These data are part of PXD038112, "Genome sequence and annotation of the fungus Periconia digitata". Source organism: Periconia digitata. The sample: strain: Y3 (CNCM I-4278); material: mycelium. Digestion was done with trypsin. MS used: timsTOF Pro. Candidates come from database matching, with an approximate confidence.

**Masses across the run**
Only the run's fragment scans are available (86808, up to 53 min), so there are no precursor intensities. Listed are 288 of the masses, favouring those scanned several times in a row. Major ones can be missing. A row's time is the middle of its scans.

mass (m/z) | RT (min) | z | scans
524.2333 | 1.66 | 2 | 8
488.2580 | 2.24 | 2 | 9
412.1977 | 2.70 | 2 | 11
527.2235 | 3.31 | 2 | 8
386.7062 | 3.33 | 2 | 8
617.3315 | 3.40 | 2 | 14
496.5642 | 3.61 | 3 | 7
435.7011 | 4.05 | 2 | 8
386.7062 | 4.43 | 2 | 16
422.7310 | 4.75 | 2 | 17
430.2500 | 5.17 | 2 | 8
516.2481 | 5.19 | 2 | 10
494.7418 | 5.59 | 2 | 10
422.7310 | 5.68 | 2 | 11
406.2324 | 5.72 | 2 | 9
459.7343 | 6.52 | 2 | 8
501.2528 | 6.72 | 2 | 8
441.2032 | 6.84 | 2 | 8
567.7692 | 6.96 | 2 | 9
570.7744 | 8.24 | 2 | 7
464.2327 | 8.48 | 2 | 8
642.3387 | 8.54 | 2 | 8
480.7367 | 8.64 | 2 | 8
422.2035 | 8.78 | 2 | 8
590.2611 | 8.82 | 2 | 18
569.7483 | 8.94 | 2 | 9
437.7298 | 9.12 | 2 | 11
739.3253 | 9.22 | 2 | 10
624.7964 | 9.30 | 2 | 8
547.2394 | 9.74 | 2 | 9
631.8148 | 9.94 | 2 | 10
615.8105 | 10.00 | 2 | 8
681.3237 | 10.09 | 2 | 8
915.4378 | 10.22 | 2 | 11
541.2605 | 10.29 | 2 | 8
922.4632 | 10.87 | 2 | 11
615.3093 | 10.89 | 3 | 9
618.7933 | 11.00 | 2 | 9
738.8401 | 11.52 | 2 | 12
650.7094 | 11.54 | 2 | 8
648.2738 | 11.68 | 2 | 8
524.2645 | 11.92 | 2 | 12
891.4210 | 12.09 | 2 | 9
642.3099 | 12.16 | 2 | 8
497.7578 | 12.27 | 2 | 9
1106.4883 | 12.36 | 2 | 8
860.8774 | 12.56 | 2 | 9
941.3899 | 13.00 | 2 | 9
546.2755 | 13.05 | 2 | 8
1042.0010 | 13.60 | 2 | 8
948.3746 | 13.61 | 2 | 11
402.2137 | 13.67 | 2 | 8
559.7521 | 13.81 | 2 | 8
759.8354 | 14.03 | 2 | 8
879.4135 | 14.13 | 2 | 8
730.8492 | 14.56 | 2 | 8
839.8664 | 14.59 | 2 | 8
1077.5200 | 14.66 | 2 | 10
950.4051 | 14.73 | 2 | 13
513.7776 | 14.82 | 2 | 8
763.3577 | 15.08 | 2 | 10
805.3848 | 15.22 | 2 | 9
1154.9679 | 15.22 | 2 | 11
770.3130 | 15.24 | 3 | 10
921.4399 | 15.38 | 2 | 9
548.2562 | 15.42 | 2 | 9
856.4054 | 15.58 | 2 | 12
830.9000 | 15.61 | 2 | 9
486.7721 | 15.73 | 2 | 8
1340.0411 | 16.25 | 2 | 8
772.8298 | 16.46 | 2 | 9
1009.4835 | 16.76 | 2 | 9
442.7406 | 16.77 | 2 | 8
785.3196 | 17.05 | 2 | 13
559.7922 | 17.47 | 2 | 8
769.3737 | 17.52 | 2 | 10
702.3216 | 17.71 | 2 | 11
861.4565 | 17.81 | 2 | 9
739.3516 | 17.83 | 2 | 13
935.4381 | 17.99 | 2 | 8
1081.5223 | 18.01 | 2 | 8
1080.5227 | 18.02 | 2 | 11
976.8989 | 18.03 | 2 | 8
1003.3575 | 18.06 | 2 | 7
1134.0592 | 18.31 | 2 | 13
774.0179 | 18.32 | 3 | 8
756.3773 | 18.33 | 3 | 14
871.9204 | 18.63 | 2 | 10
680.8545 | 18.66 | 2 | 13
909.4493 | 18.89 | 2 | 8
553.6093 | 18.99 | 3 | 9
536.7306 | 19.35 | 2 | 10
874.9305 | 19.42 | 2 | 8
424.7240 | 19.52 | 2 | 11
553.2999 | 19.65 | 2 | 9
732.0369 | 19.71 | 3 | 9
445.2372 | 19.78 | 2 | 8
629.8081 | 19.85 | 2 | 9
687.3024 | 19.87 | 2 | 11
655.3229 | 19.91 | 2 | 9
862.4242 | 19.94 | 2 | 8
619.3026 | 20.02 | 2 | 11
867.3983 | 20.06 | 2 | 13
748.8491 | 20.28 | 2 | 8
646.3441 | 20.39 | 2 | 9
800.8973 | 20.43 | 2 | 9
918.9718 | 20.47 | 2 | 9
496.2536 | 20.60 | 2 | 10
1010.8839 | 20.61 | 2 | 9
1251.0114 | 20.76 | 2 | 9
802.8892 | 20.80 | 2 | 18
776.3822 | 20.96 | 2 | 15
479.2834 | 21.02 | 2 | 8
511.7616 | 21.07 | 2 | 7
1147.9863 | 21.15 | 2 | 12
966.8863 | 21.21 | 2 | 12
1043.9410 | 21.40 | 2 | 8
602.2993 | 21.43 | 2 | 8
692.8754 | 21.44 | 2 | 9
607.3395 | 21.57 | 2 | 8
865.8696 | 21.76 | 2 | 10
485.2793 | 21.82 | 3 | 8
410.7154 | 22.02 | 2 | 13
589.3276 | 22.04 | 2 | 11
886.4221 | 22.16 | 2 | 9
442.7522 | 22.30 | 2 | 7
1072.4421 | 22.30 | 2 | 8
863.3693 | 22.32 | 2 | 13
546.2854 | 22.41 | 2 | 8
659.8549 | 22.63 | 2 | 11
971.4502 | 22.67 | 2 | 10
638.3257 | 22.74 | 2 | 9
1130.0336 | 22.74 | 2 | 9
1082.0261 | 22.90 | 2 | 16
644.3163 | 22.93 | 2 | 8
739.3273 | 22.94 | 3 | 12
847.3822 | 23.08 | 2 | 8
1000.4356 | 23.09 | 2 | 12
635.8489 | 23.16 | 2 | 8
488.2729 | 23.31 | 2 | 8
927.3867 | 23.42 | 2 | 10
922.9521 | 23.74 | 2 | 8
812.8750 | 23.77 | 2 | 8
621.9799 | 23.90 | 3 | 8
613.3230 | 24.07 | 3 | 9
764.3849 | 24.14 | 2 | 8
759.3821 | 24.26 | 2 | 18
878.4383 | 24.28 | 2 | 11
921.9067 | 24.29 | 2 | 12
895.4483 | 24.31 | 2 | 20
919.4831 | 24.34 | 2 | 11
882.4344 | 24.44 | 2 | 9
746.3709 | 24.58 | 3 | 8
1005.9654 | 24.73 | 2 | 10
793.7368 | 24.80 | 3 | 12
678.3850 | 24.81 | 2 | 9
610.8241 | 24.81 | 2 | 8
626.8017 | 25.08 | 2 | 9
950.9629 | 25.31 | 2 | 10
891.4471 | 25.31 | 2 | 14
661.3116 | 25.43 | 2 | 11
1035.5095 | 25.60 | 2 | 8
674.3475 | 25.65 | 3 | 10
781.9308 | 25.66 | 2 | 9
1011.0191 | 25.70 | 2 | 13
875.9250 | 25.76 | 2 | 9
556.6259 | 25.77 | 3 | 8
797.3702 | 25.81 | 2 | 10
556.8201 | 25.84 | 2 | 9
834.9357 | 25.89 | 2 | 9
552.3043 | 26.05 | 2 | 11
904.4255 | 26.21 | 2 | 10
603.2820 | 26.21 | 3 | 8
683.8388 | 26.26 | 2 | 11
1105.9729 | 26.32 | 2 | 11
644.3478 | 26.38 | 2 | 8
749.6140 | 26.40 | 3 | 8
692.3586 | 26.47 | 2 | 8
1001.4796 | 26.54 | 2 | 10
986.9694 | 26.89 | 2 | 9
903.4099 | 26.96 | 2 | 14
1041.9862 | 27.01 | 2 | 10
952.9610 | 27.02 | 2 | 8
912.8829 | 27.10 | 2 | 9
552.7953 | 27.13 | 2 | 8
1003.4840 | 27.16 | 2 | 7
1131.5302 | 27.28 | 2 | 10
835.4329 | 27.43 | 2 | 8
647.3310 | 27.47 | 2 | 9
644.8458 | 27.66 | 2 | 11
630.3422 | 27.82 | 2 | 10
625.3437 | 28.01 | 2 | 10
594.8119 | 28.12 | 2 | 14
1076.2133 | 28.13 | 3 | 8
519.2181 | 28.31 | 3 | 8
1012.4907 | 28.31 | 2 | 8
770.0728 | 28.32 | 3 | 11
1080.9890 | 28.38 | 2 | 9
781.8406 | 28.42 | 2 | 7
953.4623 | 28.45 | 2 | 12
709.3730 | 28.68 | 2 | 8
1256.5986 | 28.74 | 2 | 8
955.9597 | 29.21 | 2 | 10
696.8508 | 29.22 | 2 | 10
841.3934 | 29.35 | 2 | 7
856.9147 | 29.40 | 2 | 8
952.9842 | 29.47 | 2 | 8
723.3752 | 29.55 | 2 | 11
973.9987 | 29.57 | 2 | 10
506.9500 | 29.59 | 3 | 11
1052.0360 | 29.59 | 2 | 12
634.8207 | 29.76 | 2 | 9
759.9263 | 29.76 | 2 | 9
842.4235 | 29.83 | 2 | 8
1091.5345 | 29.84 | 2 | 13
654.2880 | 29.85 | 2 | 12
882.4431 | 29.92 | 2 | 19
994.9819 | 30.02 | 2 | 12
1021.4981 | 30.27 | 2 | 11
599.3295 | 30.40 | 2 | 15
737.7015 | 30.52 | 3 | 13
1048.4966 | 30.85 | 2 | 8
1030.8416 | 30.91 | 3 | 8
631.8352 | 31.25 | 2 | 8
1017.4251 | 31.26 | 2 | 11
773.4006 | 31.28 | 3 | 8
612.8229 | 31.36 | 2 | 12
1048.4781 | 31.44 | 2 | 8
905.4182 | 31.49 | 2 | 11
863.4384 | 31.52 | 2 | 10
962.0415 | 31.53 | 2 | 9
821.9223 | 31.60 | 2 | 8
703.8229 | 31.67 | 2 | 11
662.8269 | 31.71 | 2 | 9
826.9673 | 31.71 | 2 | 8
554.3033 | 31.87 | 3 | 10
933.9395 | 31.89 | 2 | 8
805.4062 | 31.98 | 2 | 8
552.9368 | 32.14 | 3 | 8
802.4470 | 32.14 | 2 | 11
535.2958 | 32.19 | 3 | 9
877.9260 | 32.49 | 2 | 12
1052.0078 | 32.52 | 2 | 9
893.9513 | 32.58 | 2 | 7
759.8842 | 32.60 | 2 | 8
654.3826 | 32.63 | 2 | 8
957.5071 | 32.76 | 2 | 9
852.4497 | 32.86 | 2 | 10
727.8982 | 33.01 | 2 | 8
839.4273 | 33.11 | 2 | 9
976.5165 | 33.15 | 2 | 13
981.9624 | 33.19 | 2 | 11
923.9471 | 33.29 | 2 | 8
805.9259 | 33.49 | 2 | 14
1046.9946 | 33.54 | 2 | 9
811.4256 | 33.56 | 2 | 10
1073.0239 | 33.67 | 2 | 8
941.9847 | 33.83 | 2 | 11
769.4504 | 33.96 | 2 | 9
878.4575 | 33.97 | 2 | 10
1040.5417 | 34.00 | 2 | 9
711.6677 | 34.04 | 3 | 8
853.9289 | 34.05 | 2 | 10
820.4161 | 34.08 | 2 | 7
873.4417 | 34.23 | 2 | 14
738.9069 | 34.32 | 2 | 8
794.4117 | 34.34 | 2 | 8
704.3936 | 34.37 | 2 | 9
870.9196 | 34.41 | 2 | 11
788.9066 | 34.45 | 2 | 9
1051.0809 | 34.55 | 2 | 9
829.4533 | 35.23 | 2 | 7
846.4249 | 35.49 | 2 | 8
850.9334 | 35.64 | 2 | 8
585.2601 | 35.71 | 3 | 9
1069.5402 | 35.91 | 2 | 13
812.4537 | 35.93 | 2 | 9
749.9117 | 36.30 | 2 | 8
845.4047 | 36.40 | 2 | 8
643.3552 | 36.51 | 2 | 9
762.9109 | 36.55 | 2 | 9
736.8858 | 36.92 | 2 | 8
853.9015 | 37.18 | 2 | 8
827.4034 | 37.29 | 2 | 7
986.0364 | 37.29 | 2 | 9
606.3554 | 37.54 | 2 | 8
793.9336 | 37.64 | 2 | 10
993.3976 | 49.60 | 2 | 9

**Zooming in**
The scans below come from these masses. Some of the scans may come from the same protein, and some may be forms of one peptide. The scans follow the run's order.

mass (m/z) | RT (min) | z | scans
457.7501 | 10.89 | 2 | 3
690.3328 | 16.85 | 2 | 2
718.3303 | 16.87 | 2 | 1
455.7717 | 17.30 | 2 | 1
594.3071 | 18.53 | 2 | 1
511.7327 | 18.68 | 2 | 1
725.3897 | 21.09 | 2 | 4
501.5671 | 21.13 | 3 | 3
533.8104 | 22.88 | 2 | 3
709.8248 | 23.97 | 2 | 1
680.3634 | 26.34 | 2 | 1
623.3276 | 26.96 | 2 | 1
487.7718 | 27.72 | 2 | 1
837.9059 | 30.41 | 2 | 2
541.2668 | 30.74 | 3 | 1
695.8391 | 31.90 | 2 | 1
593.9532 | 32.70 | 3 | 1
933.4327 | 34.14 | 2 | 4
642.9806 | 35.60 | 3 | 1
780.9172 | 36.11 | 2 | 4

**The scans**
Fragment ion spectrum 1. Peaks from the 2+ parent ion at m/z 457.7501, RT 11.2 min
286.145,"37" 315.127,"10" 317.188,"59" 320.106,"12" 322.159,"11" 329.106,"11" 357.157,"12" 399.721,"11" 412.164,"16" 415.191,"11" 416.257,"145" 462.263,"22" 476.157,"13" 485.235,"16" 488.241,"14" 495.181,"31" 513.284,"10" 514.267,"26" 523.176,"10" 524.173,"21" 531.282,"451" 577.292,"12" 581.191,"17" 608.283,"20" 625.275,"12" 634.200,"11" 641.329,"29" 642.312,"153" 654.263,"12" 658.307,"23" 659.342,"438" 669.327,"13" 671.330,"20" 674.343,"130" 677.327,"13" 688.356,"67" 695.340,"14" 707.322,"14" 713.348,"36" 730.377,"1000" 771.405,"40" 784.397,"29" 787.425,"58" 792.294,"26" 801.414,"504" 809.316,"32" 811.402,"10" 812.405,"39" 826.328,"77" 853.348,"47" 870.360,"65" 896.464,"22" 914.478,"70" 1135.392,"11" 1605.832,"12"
ID: LAAQDVAAR
Probability correct: 99%
Fragment annotation: int. AQD at 315.13; y3 at 317.19; y4 at 416.26; y5 at 531.28; y6-H2O at 641.33; y6-NH3 at 642.31; y6 at 659.34; y7-NH3 at 713.35; y7 at 730.38; y8 at 801.41

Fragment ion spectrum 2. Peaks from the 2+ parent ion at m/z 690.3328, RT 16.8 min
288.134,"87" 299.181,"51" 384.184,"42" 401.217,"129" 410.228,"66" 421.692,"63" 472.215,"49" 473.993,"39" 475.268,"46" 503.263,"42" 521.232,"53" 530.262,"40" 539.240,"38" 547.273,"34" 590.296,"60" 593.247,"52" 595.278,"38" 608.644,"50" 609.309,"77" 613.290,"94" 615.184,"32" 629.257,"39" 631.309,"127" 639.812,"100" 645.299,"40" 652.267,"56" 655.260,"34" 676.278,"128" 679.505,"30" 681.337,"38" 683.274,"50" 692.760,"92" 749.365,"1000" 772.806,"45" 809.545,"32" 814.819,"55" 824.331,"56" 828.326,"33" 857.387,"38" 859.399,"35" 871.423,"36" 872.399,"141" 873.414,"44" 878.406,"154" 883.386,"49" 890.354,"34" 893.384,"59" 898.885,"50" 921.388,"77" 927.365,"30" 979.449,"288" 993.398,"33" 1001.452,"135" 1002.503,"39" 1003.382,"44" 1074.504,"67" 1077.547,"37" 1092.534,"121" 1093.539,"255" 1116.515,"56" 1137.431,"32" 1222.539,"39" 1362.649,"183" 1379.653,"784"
ID: TWLTEPENPHR
Probability correct: 99%
Fragment annotation: b2 at 288.13; b3 at 401.22; int. WLTE at 530.26; b5-H2O at 613.29; b5 at 631.31; y10++ at 639.81; precursor-H2O++ at 681.34; y6 at 749.37; b7 at 857.39; y7 at 878.41; y8 at 979.45; y9 at 1092.53

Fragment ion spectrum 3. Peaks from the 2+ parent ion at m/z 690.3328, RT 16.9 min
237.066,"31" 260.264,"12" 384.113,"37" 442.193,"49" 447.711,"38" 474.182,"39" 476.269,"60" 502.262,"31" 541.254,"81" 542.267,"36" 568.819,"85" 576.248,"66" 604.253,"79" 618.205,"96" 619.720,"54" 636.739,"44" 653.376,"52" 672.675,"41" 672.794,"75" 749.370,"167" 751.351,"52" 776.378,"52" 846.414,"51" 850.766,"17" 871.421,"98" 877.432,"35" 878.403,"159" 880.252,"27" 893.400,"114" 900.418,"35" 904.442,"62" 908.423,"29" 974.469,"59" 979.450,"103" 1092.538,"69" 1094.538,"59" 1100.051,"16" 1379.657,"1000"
The same precursor as scan 2 and at about the same time. The peaks in common include that scan's y6, y7, y8 and y9.
ID: TWLTEPENPHR
Probability correct: 90%
Fragment annotation: b4 at 502.26; y6 at 749.37; y7 at 878.40; y8 at 979.45; y9 at 1092.54; precursor at 1379.66

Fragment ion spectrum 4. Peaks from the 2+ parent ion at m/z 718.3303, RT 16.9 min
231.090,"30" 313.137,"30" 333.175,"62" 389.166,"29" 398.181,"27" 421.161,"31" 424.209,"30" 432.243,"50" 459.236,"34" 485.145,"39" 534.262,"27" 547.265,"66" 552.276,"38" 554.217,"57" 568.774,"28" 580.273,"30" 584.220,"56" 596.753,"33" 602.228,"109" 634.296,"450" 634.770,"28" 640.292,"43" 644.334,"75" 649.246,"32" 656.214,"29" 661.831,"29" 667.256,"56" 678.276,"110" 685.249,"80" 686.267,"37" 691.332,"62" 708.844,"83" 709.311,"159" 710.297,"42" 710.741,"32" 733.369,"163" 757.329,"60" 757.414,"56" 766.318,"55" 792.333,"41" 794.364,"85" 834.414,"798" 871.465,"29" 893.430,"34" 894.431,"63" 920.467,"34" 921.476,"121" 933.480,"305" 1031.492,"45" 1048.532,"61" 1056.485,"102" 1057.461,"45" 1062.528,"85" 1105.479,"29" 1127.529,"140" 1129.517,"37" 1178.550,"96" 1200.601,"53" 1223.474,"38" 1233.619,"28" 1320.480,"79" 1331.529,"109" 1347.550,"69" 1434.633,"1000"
ID: EEDEVTVSDVGEK
Probability correct: 90%
Fragment annotation: y3 at 333.18; y4 at 432.24; b4-H2O at 485.15; y5 at 547.27; y11-H2O++ at 580.27; b5-H2O at 584.22; b5 at 602.23; y6 at 634.30; precursor-H2O++ at 709.31; y7 at 733.37; y8 at 834.41; y9 at 933.48; y10 at 1062.53

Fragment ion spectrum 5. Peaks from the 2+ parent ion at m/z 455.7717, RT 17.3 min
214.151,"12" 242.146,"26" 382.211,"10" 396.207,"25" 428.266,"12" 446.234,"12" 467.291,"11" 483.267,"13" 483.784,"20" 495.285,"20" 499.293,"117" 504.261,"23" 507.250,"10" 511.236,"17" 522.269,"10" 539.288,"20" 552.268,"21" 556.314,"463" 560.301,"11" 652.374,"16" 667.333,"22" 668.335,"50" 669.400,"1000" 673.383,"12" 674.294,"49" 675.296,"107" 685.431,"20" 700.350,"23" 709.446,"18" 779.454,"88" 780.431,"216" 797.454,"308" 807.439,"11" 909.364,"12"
ID: IQLGPQVR
Probability correct: 99%
Fragment annotation: a2 at 214.15; b2 at 242.15; y4 at 499.29; y5-NH3 at 539.29; y5 at 556.31; y6-NH3 at 652.37; y6 at 669.40; y7-NH3 at 780.43; y7 at 797.45

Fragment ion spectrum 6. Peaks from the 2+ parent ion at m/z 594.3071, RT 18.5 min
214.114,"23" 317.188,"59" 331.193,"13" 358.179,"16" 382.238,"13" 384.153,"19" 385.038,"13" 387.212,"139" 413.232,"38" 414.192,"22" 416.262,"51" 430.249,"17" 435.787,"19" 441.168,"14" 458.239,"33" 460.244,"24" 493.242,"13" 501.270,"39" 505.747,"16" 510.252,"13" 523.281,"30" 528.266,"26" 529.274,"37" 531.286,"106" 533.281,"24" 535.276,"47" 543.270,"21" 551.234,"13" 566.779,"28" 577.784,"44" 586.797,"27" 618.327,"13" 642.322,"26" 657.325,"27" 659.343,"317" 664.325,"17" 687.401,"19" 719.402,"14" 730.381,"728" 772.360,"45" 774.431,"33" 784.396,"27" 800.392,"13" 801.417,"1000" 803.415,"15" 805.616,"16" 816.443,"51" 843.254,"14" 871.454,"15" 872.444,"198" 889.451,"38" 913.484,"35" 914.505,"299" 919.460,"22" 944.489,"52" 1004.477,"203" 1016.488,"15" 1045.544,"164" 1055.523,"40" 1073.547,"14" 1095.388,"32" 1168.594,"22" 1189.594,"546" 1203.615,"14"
Relative to scan 1, the neutral mass is about 273.11 Da heavier. Recurring here: scan 1's y3, y4, y5, y6, y7 and y8.
ID: AAMLAAQDVAAR
Probability correct: 99%
Fragment annotation: y3 at 317.19; b4 at 387.21; y4 at 416.26; a5 at 430.25; b5 at 458.24; y10++ at 523.28; b6 at 529.27; y5 at 531.29; y6-NH3 at 642.32; y6 at 659.34; y7 at 730.38; b8 at 772.36; y8-NH3 at 784.40; y8 at 801.42; y9 at 914.51; y10 at 1045.54

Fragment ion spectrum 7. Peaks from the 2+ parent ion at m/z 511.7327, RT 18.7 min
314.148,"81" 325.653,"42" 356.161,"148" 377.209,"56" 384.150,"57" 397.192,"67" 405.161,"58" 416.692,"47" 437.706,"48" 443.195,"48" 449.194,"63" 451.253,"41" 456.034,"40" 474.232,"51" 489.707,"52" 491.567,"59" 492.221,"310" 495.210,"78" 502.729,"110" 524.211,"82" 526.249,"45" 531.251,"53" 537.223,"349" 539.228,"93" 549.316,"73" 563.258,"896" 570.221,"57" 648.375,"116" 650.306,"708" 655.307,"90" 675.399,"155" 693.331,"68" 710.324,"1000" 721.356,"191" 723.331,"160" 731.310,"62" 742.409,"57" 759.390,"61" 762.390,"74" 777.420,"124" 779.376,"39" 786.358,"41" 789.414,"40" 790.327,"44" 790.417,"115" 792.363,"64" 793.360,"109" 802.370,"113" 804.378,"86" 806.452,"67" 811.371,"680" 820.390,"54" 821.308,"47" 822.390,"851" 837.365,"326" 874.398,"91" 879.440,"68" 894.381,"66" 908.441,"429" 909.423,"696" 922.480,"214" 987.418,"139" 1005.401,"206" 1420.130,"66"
ID: NPTFADMAR
Probability correct: 95%
Fragment annotation: y4 at 492.22; precursor-H2O++ at 502.73; b5 at 531.25; y5 at 563.26; y6 at 710.32; y7-H2O at 793.36; y7 at 811.37

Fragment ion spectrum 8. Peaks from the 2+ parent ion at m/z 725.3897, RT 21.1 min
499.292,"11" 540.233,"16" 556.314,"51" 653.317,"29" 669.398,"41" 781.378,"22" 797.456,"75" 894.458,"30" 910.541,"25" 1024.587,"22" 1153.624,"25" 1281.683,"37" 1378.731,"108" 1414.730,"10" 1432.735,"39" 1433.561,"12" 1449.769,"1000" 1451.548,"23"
Compared with scan 5, the neutral mass is about 539.24 Da heavier. Recurring here: scan 5's y4, y5, y6 and y7. Moved by the same mass: scan 5's b2 to 781.38 (b7 here).
ID: APQENIQLGPQVR
Probability correct: 99%
Fragment annotation: y4 at 499.29; b5 at 540.23; y5 at 556.31; b6 at 653.32; y6 at 669.40; b7 at 781.38; y7 at 797.46; b8 at 894.46; y8 at 910.54; y9 at 1024.59; y10 at 1153.62; y11 at 1281.68; y12 at 1378.73; precursor at 1449.77

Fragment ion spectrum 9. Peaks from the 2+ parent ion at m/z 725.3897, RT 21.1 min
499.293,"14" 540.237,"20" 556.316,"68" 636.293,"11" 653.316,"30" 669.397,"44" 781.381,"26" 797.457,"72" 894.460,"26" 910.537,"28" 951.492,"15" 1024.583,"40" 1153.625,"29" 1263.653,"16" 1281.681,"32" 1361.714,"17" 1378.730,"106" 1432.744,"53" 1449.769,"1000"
The same precursor as scan 8 and at about the same time. Recurring here: scan 8's y5, y6, y7, y8, y9, y10, y11 and y12.
ID: APQENIQLGPQVR
Probability correct: 99%
Fragment annotation: y4 at 499.29; b5 at 540.24; y5 at 556.32; b6-NH3 at 636.29; b6 at 653.32; y6 at 669.40; b7 at 781.38; y7 at 797.46; b8 at 894.46; y8 at 910.54; b9 at 951.49; y9 at 1024.58; y10 at 1153.63; y11 at 1281.68; y12-NH3 at 1361.71; y12 at 1378.73; precursor at 1449.77

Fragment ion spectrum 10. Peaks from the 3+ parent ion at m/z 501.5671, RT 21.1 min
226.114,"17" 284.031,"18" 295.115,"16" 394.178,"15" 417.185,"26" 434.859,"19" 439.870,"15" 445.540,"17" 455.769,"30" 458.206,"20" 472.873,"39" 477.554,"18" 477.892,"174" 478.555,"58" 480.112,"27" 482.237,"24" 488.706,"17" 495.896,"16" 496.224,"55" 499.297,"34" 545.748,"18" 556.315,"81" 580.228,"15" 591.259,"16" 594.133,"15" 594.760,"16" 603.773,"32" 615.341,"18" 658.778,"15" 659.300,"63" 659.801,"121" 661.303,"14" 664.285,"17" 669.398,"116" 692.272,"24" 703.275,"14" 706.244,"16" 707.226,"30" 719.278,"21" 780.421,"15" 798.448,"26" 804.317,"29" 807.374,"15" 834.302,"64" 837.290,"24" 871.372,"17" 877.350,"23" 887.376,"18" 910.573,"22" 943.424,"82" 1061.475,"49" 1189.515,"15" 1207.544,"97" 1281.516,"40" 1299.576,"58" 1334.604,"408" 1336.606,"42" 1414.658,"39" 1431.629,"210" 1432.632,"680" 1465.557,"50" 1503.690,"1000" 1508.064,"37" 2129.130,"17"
Relative to scan 8, this peptide measures about 52.91 Da heavier. The peaks in common include scan 8's y4, y5 and y6. Moved by the same mass: that scan's b6 to 706.24, b7 to 834.30, y11 to 1334.60, y12 to 1431.63.
ID: APQENIQLGPQVR plus an iron(III) ion in place of three protons (+52.911 Da), site not determined
Probability correct: 90%
Fragment annotation: y11+++ at 445.54; y8++ at 455.77; precursor-NH3+++ at 495.90; y4 at 499.30; y5 at 556.32; y10-H2O++ at 594.76; y10++ at 603.77; y11-NH3++ at 659.30; y6 at 669.40; b6 at 706.24; y7-NH3 at 780.42; b7 at 834.30; y10-NH3 at 1189.52; y11 at 1334.60; y12 at 1431.63

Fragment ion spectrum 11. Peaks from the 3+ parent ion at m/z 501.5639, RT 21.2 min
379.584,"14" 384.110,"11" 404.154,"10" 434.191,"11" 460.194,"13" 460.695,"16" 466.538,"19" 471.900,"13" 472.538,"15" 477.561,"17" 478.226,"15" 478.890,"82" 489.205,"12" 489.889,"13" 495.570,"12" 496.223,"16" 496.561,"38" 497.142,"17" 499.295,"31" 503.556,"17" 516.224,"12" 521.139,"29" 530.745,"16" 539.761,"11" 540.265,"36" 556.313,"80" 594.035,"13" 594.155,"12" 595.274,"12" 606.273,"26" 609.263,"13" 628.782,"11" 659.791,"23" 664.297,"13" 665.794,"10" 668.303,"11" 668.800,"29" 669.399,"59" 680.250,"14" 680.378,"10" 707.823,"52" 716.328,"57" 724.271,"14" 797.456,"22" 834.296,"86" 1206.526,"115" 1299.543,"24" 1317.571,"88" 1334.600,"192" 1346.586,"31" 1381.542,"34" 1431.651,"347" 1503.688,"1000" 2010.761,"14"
The same precursor as scan 10 and at about the same time. Shared peaks include scan 10's b7, y4, y5, y6, y11 and y12.
ID: APQENIQLGPQVR plus an iron(III) ion in place of three protons (+52.911 Da), site not determined
Probability correct: 90%
Fragment annotation: precursor-H2O+++ at 495.57; y4 at 499.30; y5 at 556.31; y10-NH3++ at 595.27; y6 at 669.40; y12-NH3++ at 707.82; y12++ at 716.33; y7 at 797.46; b7 at 834.30; y10 at 1206.53; y11-NH3 at 1317.57; y11 at 1334.60; y12 at 1431.65

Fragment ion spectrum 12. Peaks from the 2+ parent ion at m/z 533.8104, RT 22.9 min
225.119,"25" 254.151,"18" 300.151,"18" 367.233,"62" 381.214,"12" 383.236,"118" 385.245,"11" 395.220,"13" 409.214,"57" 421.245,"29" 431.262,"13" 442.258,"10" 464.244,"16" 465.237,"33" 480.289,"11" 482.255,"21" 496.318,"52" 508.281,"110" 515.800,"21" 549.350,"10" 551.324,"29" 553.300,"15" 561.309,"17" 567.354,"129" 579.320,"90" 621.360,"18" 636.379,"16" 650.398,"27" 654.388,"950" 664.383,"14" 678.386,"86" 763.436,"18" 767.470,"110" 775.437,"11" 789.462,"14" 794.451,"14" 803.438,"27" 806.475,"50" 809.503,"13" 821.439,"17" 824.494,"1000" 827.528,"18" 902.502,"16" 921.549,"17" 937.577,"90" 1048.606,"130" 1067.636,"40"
ID: ELGISALHVK
Probability correct: 99%
Fragment annotation: b2-H2O at 225.12; b3 at 300.15; y3 at 383.24; b4-H2O at 395.22; int. SALH at 409.21; b5-H2O at 482.26; y4 at 496.32; b6-H2O at 553.30; y5 at 567.35; y6-H2O at 636.38; y6 at 654.39; y7 at 767.47; b8-H2O at 803.44; y8-H2O at 806.48; b8 at 821.44; y8 at 824.49; b9-H2O at 902.50; y9 at 937.58

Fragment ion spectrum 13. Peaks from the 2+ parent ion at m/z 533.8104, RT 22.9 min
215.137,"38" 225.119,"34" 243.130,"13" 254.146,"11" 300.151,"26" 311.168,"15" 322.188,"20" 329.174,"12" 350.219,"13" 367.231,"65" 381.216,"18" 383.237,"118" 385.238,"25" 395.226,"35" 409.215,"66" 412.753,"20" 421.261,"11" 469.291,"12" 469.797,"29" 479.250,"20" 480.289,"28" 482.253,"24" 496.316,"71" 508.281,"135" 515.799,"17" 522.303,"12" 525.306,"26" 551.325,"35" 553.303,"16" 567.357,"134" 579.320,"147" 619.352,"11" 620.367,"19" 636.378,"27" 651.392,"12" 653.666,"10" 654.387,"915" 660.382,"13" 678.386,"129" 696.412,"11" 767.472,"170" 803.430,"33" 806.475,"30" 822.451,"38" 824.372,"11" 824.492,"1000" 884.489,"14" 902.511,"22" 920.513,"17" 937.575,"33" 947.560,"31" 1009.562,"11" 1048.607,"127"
The same precursor as scan 12 and at about the same time. The peaks in common include that scan's b3, y3, y4, y5, y6, y7, y8 and y9.
ID: ELGISALHVK
Probability correct: 99%
Fragment annotation: a2 at 215.14; b2-H2O at 225.12; b2 at 243.13; b3 at 300.15; y3 at 383.24; int. ISAL at 385.24; b4-H2O at 395.23; int. SALH at 409.22; y8++ at 412.75; y9++ at 469.29; b5-H2O at 482.25; y4 at 496.32; y5 at 567.36; y6-H2O at 636.38; y6 at 654.39; y7 at 767.47; b8-H2O at 803.43; y8-H2O at 806.48; y8 at 824.49; b9 at 920.51; y9 at 937.58

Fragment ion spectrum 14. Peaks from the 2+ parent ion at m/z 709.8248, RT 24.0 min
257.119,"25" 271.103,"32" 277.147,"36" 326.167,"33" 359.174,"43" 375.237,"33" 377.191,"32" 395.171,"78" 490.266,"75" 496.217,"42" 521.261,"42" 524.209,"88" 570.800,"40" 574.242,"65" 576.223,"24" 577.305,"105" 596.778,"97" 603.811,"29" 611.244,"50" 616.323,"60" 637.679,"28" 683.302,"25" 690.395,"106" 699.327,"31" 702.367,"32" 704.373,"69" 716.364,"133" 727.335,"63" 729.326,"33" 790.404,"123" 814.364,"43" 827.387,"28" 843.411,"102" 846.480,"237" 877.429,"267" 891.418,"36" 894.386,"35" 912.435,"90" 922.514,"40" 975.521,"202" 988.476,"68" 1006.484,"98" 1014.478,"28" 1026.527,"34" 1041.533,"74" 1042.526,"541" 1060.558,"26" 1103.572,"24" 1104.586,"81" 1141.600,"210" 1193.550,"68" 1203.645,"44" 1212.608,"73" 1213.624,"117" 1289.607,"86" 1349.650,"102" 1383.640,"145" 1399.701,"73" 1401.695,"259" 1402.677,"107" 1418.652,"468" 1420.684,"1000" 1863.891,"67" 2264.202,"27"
ID: EPWESSNVDLSR
Probability correct: 99%
Fragment annotation: y3 at 375.24; b3-H2O at 395.17; y4 at 490.27; b4-H2O at 524.21; y10++ at 596.78; b5-H2O at 611.24; y7 at 790.40; y8 at 877.43; y9-H2O at 988.48; y9 at 1006.48; y11 at 1289.61; precursor at 1418.65

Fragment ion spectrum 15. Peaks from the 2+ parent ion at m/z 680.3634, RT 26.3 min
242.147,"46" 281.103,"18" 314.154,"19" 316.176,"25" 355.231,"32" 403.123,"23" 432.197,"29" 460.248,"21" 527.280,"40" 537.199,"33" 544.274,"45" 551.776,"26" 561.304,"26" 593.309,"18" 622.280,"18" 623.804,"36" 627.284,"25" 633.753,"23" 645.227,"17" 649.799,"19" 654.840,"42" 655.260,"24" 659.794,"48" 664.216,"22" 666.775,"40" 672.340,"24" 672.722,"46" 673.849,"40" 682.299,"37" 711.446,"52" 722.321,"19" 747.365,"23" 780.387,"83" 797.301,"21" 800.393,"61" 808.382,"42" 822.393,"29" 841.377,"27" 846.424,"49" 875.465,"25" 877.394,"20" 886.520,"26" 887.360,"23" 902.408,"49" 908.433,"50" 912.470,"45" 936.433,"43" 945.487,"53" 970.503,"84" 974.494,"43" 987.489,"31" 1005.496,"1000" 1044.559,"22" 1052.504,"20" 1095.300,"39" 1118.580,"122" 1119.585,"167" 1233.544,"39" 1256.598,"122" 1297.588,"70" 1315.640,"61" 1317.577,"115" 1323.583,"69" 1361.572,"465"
ID: LQLPQSTTSAWK
Probability correct: 65%
Fragment annotation: b2 at 242.15; b3 at 355.23; y7 at 780.39; y8 at 908.43; y9-H2O at 987.49; y9 at 1005.50; y10 at 1118.58; y10 M+1 at 1119.59

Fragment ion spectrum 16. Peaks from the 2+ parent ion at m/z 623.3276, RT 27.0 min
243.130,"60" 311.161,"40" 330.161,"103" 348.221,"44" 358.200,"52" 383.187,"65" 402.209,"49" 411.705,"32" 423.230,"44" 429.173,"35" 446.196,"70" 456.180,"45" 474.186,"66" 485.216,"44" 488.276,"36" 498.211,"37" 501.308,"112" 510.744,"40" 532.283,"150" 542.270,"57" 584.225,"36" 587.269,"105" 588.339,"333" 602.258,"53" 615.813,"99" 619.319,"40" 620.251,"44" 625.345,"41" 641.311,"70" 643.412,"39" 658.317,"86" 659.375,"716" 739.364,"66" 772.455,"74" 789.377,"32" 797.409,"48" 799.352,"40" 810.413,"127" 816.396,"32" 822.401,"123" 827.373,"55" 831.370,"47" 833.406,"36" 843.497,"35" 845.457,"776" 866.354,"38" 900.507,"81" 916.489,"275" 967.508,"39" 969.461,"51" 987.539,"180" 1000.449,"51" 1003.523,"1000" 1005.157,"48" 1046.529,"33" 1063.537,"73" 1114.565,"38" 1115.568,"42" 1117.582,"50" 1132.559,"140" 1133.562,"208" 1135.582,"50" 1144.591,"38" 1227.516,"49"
ID: IESAWASVVQR
Probability correct: 99%
Fragment annotation: b2 at 243.13; b3 at 330.16; b4-H2O at 383.19; y7++ at 423.23; y4 at 501.31; b5 at 587.27; y5 at 588.34; b6 at 658.32; y6 at 659.38; y7 at 845.46; y8 at 916.49; y9 at 1003.52; y10 at 1132.56

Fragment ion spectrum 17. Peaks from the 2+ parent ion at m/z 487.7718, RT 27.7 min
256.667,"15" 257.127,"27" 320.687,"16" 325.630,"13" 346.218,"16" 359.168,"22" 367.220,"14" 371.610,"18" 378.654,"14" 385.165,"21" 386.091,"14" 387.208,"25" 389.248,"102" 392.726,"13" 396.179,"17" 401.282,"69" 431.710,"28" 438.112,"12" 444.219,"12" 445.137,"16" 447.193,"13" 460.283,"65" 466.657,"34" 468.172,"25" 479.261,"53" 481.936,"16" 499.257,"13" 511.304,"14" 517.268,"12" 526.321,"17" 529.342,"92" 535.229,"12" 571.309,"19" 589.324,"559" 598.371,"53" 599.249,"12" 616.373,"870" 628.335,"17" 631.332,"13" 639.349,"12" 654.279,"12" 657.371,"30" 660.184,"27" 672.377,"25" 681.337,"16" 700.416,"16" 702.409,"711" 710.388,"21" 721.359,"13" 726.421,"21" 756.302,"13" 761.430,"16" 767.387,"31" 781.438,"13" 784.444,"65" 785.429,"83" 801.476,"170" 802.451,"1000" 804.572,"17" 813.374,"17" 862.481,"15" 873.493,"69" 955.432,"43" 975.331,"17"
ID: TAWSQILR
Probability correct: 99%
Fragment annotation: b3 at 359.17; y6-H2O++ at 392.73; y3 at 401.28; precursor-NH3++ at 479.26; y4 at 529.34; y5 at 616.37; y6-H2O at 784.44; y6-NH3 at 785.43; y6 at 802.45; y7 at 873.49
Likely interfering peptide: SSVLEALTR (2+, m/z 488.27): y3 at 389.25; y4 at 460.28; y5 at 589.32; y6 at 702.41; y7 at 801.48

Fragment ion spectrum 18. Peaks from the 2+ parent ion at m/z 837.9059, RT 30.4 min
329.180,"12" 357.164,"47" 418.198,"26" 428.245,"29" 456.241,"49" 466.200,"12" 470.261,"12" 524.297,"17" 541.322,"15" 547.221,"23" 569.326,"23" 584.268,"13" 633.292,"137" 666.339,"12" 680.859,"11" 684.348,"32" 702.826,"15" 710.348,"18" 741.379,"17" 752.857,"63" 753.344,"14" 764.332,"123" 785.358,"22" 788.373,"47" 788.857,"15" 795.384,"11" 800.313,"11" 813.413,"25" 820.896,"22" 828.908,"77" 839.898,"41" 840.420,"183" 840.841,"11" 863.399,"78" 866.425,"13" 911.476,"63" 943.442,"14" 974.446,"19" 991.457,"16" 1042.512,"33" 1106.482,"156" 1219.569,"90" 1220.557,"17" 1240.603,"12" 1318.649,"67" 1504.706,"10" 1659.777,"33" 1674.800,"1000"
ID: VAGEVIDQVMSQAGDR
Probability correct: 99%
Fragment annotation: y4 at 418.20; a5 at 428.25; b5 at 456.24; b6 at 569.33; y6 at 633.29; b7-H2O at 666.34; b7 at 684.35; y14++ at 752.86; y7 at 764.33; y15++ at 788.37; b8-NH3 at 795.38; precursor-H2O++ at 828.91; y8 at 863.40; b9 at 911.48; y9-NH3 at 974.45; y9 at 991.46; b10 at 1042.51; y10 at 1106.48; y11 at 1219.57; y12 at 1318.65; y14 at 1504.71; precursor at 1674.80

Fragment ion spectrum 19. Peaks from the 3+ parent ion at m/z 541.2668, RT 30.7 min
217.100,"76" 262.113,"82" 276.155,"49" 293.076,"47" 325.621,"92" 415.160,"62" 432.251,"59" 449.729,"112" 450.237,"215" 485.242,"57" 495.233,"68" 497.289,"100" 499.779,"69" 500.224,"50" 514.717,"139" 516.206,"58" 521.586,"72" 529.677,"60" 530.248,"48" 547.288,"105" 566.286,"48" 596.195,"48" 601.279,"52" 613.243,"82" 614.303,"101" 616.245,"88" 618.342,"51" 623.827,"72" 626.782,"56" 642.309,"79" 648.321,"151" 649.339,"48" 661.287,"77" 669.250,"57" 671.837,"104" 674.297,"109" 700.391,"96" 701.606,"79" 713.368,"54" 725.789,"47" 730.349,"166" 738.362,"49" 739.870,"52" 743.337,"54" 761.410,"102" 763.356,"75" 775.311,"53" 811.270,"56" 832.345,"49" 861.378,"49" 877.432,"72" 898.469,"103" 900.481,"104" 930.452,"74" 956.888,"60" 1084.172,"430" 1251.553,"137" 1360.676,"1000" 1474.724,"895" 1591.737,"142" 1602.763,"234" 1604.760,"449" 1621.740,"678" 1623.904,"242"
ID: FNDTFVHITDLSGR
Probability correct: 99%
Fragment annotation: b2 at 262.11; y4 at 432.25; y8++ at 449.73; y5-NH3 at 530.25; y5 at 547.29; y6 at 648.32; y12-H2O++ at 671.84; y7 at 761.41; b7 at 861.38; y8 at 898.47; y12 at 1360.68; y13 at 1474.72

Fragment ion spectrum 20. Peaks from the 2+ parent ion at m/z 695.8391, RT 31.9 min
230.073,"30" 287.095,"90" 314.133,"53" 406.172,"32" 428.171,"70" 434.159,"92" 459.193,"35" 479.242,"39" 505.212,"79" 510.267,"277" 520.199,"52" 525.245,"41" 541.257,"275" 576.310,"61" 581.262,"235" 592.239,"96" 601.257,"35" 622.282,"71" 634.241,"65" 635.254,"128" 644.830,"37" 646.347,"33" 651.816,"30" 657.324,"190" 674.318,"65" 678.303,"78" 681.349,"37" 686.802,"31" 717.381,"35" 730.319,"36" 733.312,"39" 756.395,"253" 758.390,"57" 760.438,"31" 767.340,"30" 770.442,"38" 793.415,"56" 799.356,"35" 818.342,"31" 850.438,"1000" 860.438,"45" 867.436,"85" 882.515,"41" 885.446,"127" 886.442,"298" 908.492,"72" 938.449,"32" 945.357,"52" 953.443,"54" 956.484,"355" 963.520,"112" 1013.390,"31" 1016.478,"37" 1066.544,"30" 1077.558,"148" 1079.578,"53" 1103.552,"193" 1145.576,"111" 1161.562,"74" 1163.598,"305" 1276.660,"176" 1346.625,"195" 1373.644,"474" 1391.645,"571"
ID: DPTNIGFALESAR
Probability correct: 90%
Fragment annotation: b3 at 314.13; b4 at 428.17; b5 at 541.26; y6 at 646.35; y7 at 793.42; b8-NH3 at 799.36; y8 at 850.44; y9 at 963.52; y10 at 1077.56

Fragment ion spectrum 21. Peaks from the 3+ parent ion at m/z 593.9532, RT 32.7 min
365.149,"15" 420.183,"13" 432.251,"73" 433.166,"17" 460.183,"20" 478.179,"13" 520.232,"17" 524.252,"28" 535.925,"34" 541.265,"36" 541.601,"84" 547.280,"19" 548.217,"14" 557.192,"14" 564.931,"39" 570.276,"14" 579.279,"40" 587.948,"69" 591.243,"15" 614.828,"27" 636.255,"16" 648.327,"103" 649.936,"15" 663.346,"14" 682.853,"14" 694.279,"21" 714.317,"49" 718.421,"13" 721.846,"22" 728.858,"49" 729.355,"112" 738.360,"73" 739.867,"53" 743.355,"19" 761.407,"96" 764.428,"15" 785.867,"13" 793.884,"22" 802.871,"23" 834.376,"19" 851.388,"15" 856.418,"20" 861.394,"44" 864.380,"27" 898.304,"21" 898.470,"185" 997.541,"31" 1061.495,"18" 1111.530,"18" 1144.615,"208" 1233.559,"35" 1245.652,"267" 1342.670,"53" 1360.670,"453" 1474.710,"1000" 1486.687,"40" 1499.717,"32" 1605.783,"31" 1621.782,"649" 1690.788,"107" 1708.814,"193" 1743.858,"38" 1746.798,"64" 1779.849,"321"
Compared with scan 19, the neutral mass is about 158.06 Da heavier. Shared peaks include scan 19's y4, y5, y6, y7, y8, y12 and y13. Shifted by that mass: scan 19's b2 to 420.18 (b4 here).
ID: ASFNDTFVHITDLSGR
Probability correct: 99%
Fragment annotation: b4 at 420.18; y4 at 432.25; y14+++ at 541.27; y5 at 547.28; y15+++ at 570.28; precursor-H2O+++ at 587.95; b6 at 636.26; y6 at 648.33; y13-H2O++ at 728.86; y13-NH3++ at 729.36; y7 at 761.41; y14-NH3++ at 802.87; b8-H2O at 864.38; y8 at 898.47; y9 at 997.54; y10 at 1144.62; b11 at 1233.56; y11 at 1245.65; y12-H2O at 1342.67; y12 at 1360.67; y13 at 1474.71; y14 at 1621.78; y15-H2O at 1690.79; y15 at 1708.81; precursor at 1779.85

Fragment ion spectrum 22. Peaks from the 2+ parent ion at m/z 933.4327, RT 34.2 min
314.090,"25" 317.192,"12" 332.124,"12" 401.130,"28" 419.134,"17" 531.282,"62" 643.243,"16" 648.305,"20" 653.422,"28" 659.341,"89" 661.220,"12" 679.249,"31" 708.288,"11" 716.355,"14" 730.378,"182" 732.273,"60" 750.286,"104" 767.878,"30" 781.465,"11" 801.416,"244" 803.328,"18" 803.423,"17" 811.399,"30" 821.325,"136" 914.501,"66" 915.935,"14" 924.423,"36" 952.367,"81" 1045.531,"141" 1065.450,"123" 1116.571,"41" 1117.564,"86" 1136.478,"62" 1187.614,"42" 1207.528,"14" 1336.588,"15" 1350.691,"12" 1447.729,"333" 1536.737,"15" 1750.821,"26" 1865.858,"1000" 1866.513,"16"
Relative to scan 6, this peptide measures about 678.25 Da heavier. Recurring here: that scan's y3, y5, y6, y7, y8, y9 and y10. Moved by the same mass: scan 6's b4 to 1065.45 (b10 here), b5 to 1136.48 (b11 here), b6 to 1207.53 (b12 here).
ID: DESSPYAAMLAAQDVAAR
Probability correct: 99%
Fragment annotation: b3-H2O at 314.09; y3 at 317.19; b4-H2O at 401.13; b4 at 419.13; y5 at 531.28; y6 at 659.34; b6 at 679.25; y7 at 730.38; b7-H2O at 732.27; b7 at 750.29; y15++ at 767.88; y8 at 801.42; b8-H2O at 803.33; y16++ at 811.40; b8 at 821.33; y9 at 914.50; precursor-H2O++ at 924.42; b9 at 952.37; y10 at 1045.53; b10 at 1065.45; y11 at 1116.57; b11 at 1136.48; y12 at 1187.61; b12 at 1207.53; y13 at 1350.69; y14 at 1447.73; y17 at 1750.82; precursor at 1865.86

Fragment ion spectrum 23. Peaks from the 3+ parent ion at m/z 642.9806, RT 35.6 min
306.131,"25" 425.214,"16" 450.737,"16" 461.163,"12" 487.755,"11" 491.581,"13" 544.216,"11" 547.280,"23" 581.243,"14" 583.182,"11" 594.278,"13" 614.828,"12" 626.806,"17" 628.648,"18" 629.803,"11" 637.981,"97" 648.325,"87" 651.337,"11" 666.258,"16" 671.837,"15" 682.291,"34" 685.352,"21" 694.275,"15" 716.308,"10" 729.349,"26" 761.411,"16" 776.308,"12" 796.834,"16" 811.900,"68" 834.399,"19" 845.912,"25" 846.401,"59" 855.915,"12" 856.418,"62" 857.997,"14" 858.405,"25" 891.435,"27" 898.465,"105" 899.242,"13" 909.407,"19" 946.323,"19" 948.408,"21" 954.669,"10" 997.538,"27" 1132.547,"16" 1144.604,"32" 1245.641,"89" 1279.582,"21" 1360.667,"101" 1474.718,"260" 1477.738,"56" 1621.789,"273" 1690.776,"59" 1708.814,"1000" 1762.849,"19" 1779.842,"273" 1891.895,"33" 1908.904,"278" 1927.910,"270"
Against scan 21, the neutral mass is about 147.08 Da heavier. Shared peaks include that scan's y8, y9, y10, y11, y12, y13, y14 and y15.
ID: FASFNDTFVHITDLSGR
Probability correct: 99%
Fragment annotation: y5 at 547.28; y6 at 648.33; y12-H2O++ at 671.84; y13-NH3++ at 729.35; y7 at 761.41; y15-H2O++ at 845.91; y15-NH3++ at 846.40; y8 at 898.47; y9 at 997.54; y10 at 1144.60; y11 at 1245.64; y12 at 1360.67; y13 at 1474.72; y14 at 1621.79; y15 at 1708.81; y16-NH3 at 1762.85; y16 at 1779.84

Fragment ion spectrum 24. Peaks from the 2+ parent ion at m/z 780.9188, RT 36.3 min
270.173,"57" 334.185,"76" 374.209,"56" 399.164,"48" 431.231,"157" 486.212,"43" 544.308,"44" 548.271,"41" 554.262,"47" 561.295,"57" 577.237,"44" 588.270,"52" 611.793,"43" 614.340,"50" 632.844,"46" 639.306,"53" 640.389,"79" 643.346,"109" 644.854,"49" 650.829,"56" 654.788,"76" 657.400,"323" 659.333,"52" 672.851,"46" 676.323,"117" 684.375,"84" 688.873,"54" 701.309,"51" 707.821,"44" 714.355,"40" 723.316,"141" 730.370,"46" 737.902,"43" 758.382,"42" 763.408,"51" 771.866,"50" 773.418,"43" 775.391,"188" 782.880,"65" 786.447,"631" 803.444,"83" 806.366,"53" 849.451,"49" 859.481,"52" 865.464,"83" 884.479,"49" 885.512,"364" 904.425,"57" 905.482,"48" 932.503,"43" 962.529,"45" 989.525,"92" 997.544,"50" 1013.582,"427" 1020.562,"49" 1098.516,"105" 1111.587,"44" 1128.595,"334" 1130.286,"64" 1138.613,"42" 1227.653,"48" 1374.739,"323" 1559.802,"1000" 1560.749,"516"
ID: SVFVDQVELLANAR
Probability correct: 99%
Fragment annotation: y4 at 431.23; y5 at 544.31; b5 at 548.27; y11++ at 614.34; y6-NH3 at 640.39; y6 at 657.40; b6 at 676.32; b7-NH3 at 758.38; b7 at 775.39; y7 at 786.45; y8 at 885.51; b8 at 904.43; y9 at 1013.58; y10-NH3 at 1111.59; y10 at 1128.60; y11 at 1227.65; y12 at 1374.74

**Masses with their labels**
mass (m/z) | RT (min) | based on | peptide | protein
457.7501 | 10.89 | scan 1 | LAAQDVAAR | 40S ribosomal protein S14 (A0A9W4XW87)
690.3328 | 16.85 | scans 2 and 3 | TWLTEPENPHR | Carrier domain-containing protein (A0A9W4XVL8)
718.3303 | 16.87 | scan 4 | EEDEVTVSDVGEK | Carrier domain-containing protein (A0A9W4XVL8)
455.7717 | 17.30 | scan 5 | IQLGPQVR | 40S ribosomal protein S14 (A0A9W4XW87)
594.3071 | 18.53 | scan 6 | AAMLAAQDVAAR | 40S ribosomal protein S14 (A0A9W4XW87)
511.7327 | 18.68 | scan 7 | NPTFADMAR | Carrier domain-containing protein (A0A9W4XVL8)
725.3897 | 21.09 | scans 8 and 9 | APQENIQLGPQVR | 40S ribosomal protein S14 (A0A9W4XW87)
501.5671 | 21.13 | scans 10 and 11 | APQENIQLGPQVR and an iron(III) ion in place of three protons (+52.911 Da), position not fixed by the fragments | 40S ribosomal protein S14 (A0A9W4XW87)
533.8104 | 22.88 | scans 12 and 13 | ELGISALHVK | 40S ribosomal protein S14 (A0A9W4XW87)
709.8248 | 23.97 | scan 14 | EPWESSNVDLSR | Carrier domain-containing protein (A0A9W4XVL8)
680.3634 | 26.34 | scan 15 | LQLPQSTTSAWK (uncertain) | Carrier domain-containing protein (A0A9W4XVL8), if the peptide is right
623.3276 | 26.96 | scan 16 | IESAWASVVQR | Carrier domain-containing protein (A0A9W4XVL8)
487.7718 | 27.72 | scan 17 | TAWSQILR | Carrier domain-containing protein (A0A9W4XVL8)
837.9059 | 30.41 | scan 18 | VAGEVIDQVMSQAGDR | Carrier domain-containing protein (A0A9W4XVL8)
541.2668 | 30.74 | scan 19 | FNDTFVHITDLSGR | 40S ribosomal protein S14 (A0A9W4XW87)
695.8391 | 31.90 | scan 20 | DPTNIGFALESAR | Carrier domain-containing protein (A0A9W4XVL8)
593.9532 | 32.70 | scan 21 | ASFNDTFVHITDLSGR | 40S ribosomal protein S14 (A0A9W4XW87)
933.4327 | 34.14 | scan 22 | DESSPYAAMLAAQDVAAR | 40S ribosomal protein S14 (A0A9W4XW87)
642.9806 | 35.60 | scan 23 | FASFNDTFVHITDLSGR | 40S ribosomal protein S14 (A0A9W4XW87)
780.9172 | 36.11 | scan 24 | SVFVDQVELLANAR | Carrier domain-containing protein (A0A9W4XVL8)

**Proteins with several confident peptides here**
- Scans 1, 5, 6, 8, 9, 10, 11, 12, 13, 19, 21, 22 and 23: 9 peptides of 40S ribosomal protein S14 (PDIGIT_LOCUS13652, A0A9W4XW87). These scans cover residues 10-22, 34-50, 67-84 and 87-96 of its 151 residues.
- Scans 2, 3, 4, 7, 14, 16, 17, 18, 20 and 24: 9 peptides of Carrier domain-containing protein (PDIGIT_LOCUS15739, A0A9W4XVL8). These scans cover residues 5793-5816, 6383-6394, 6484-6496, 6635-6645, 7246-7254, 7258-7273, 7873-7880 and 7943-7956 of its 8019 residues. Scan 15 may belong here too.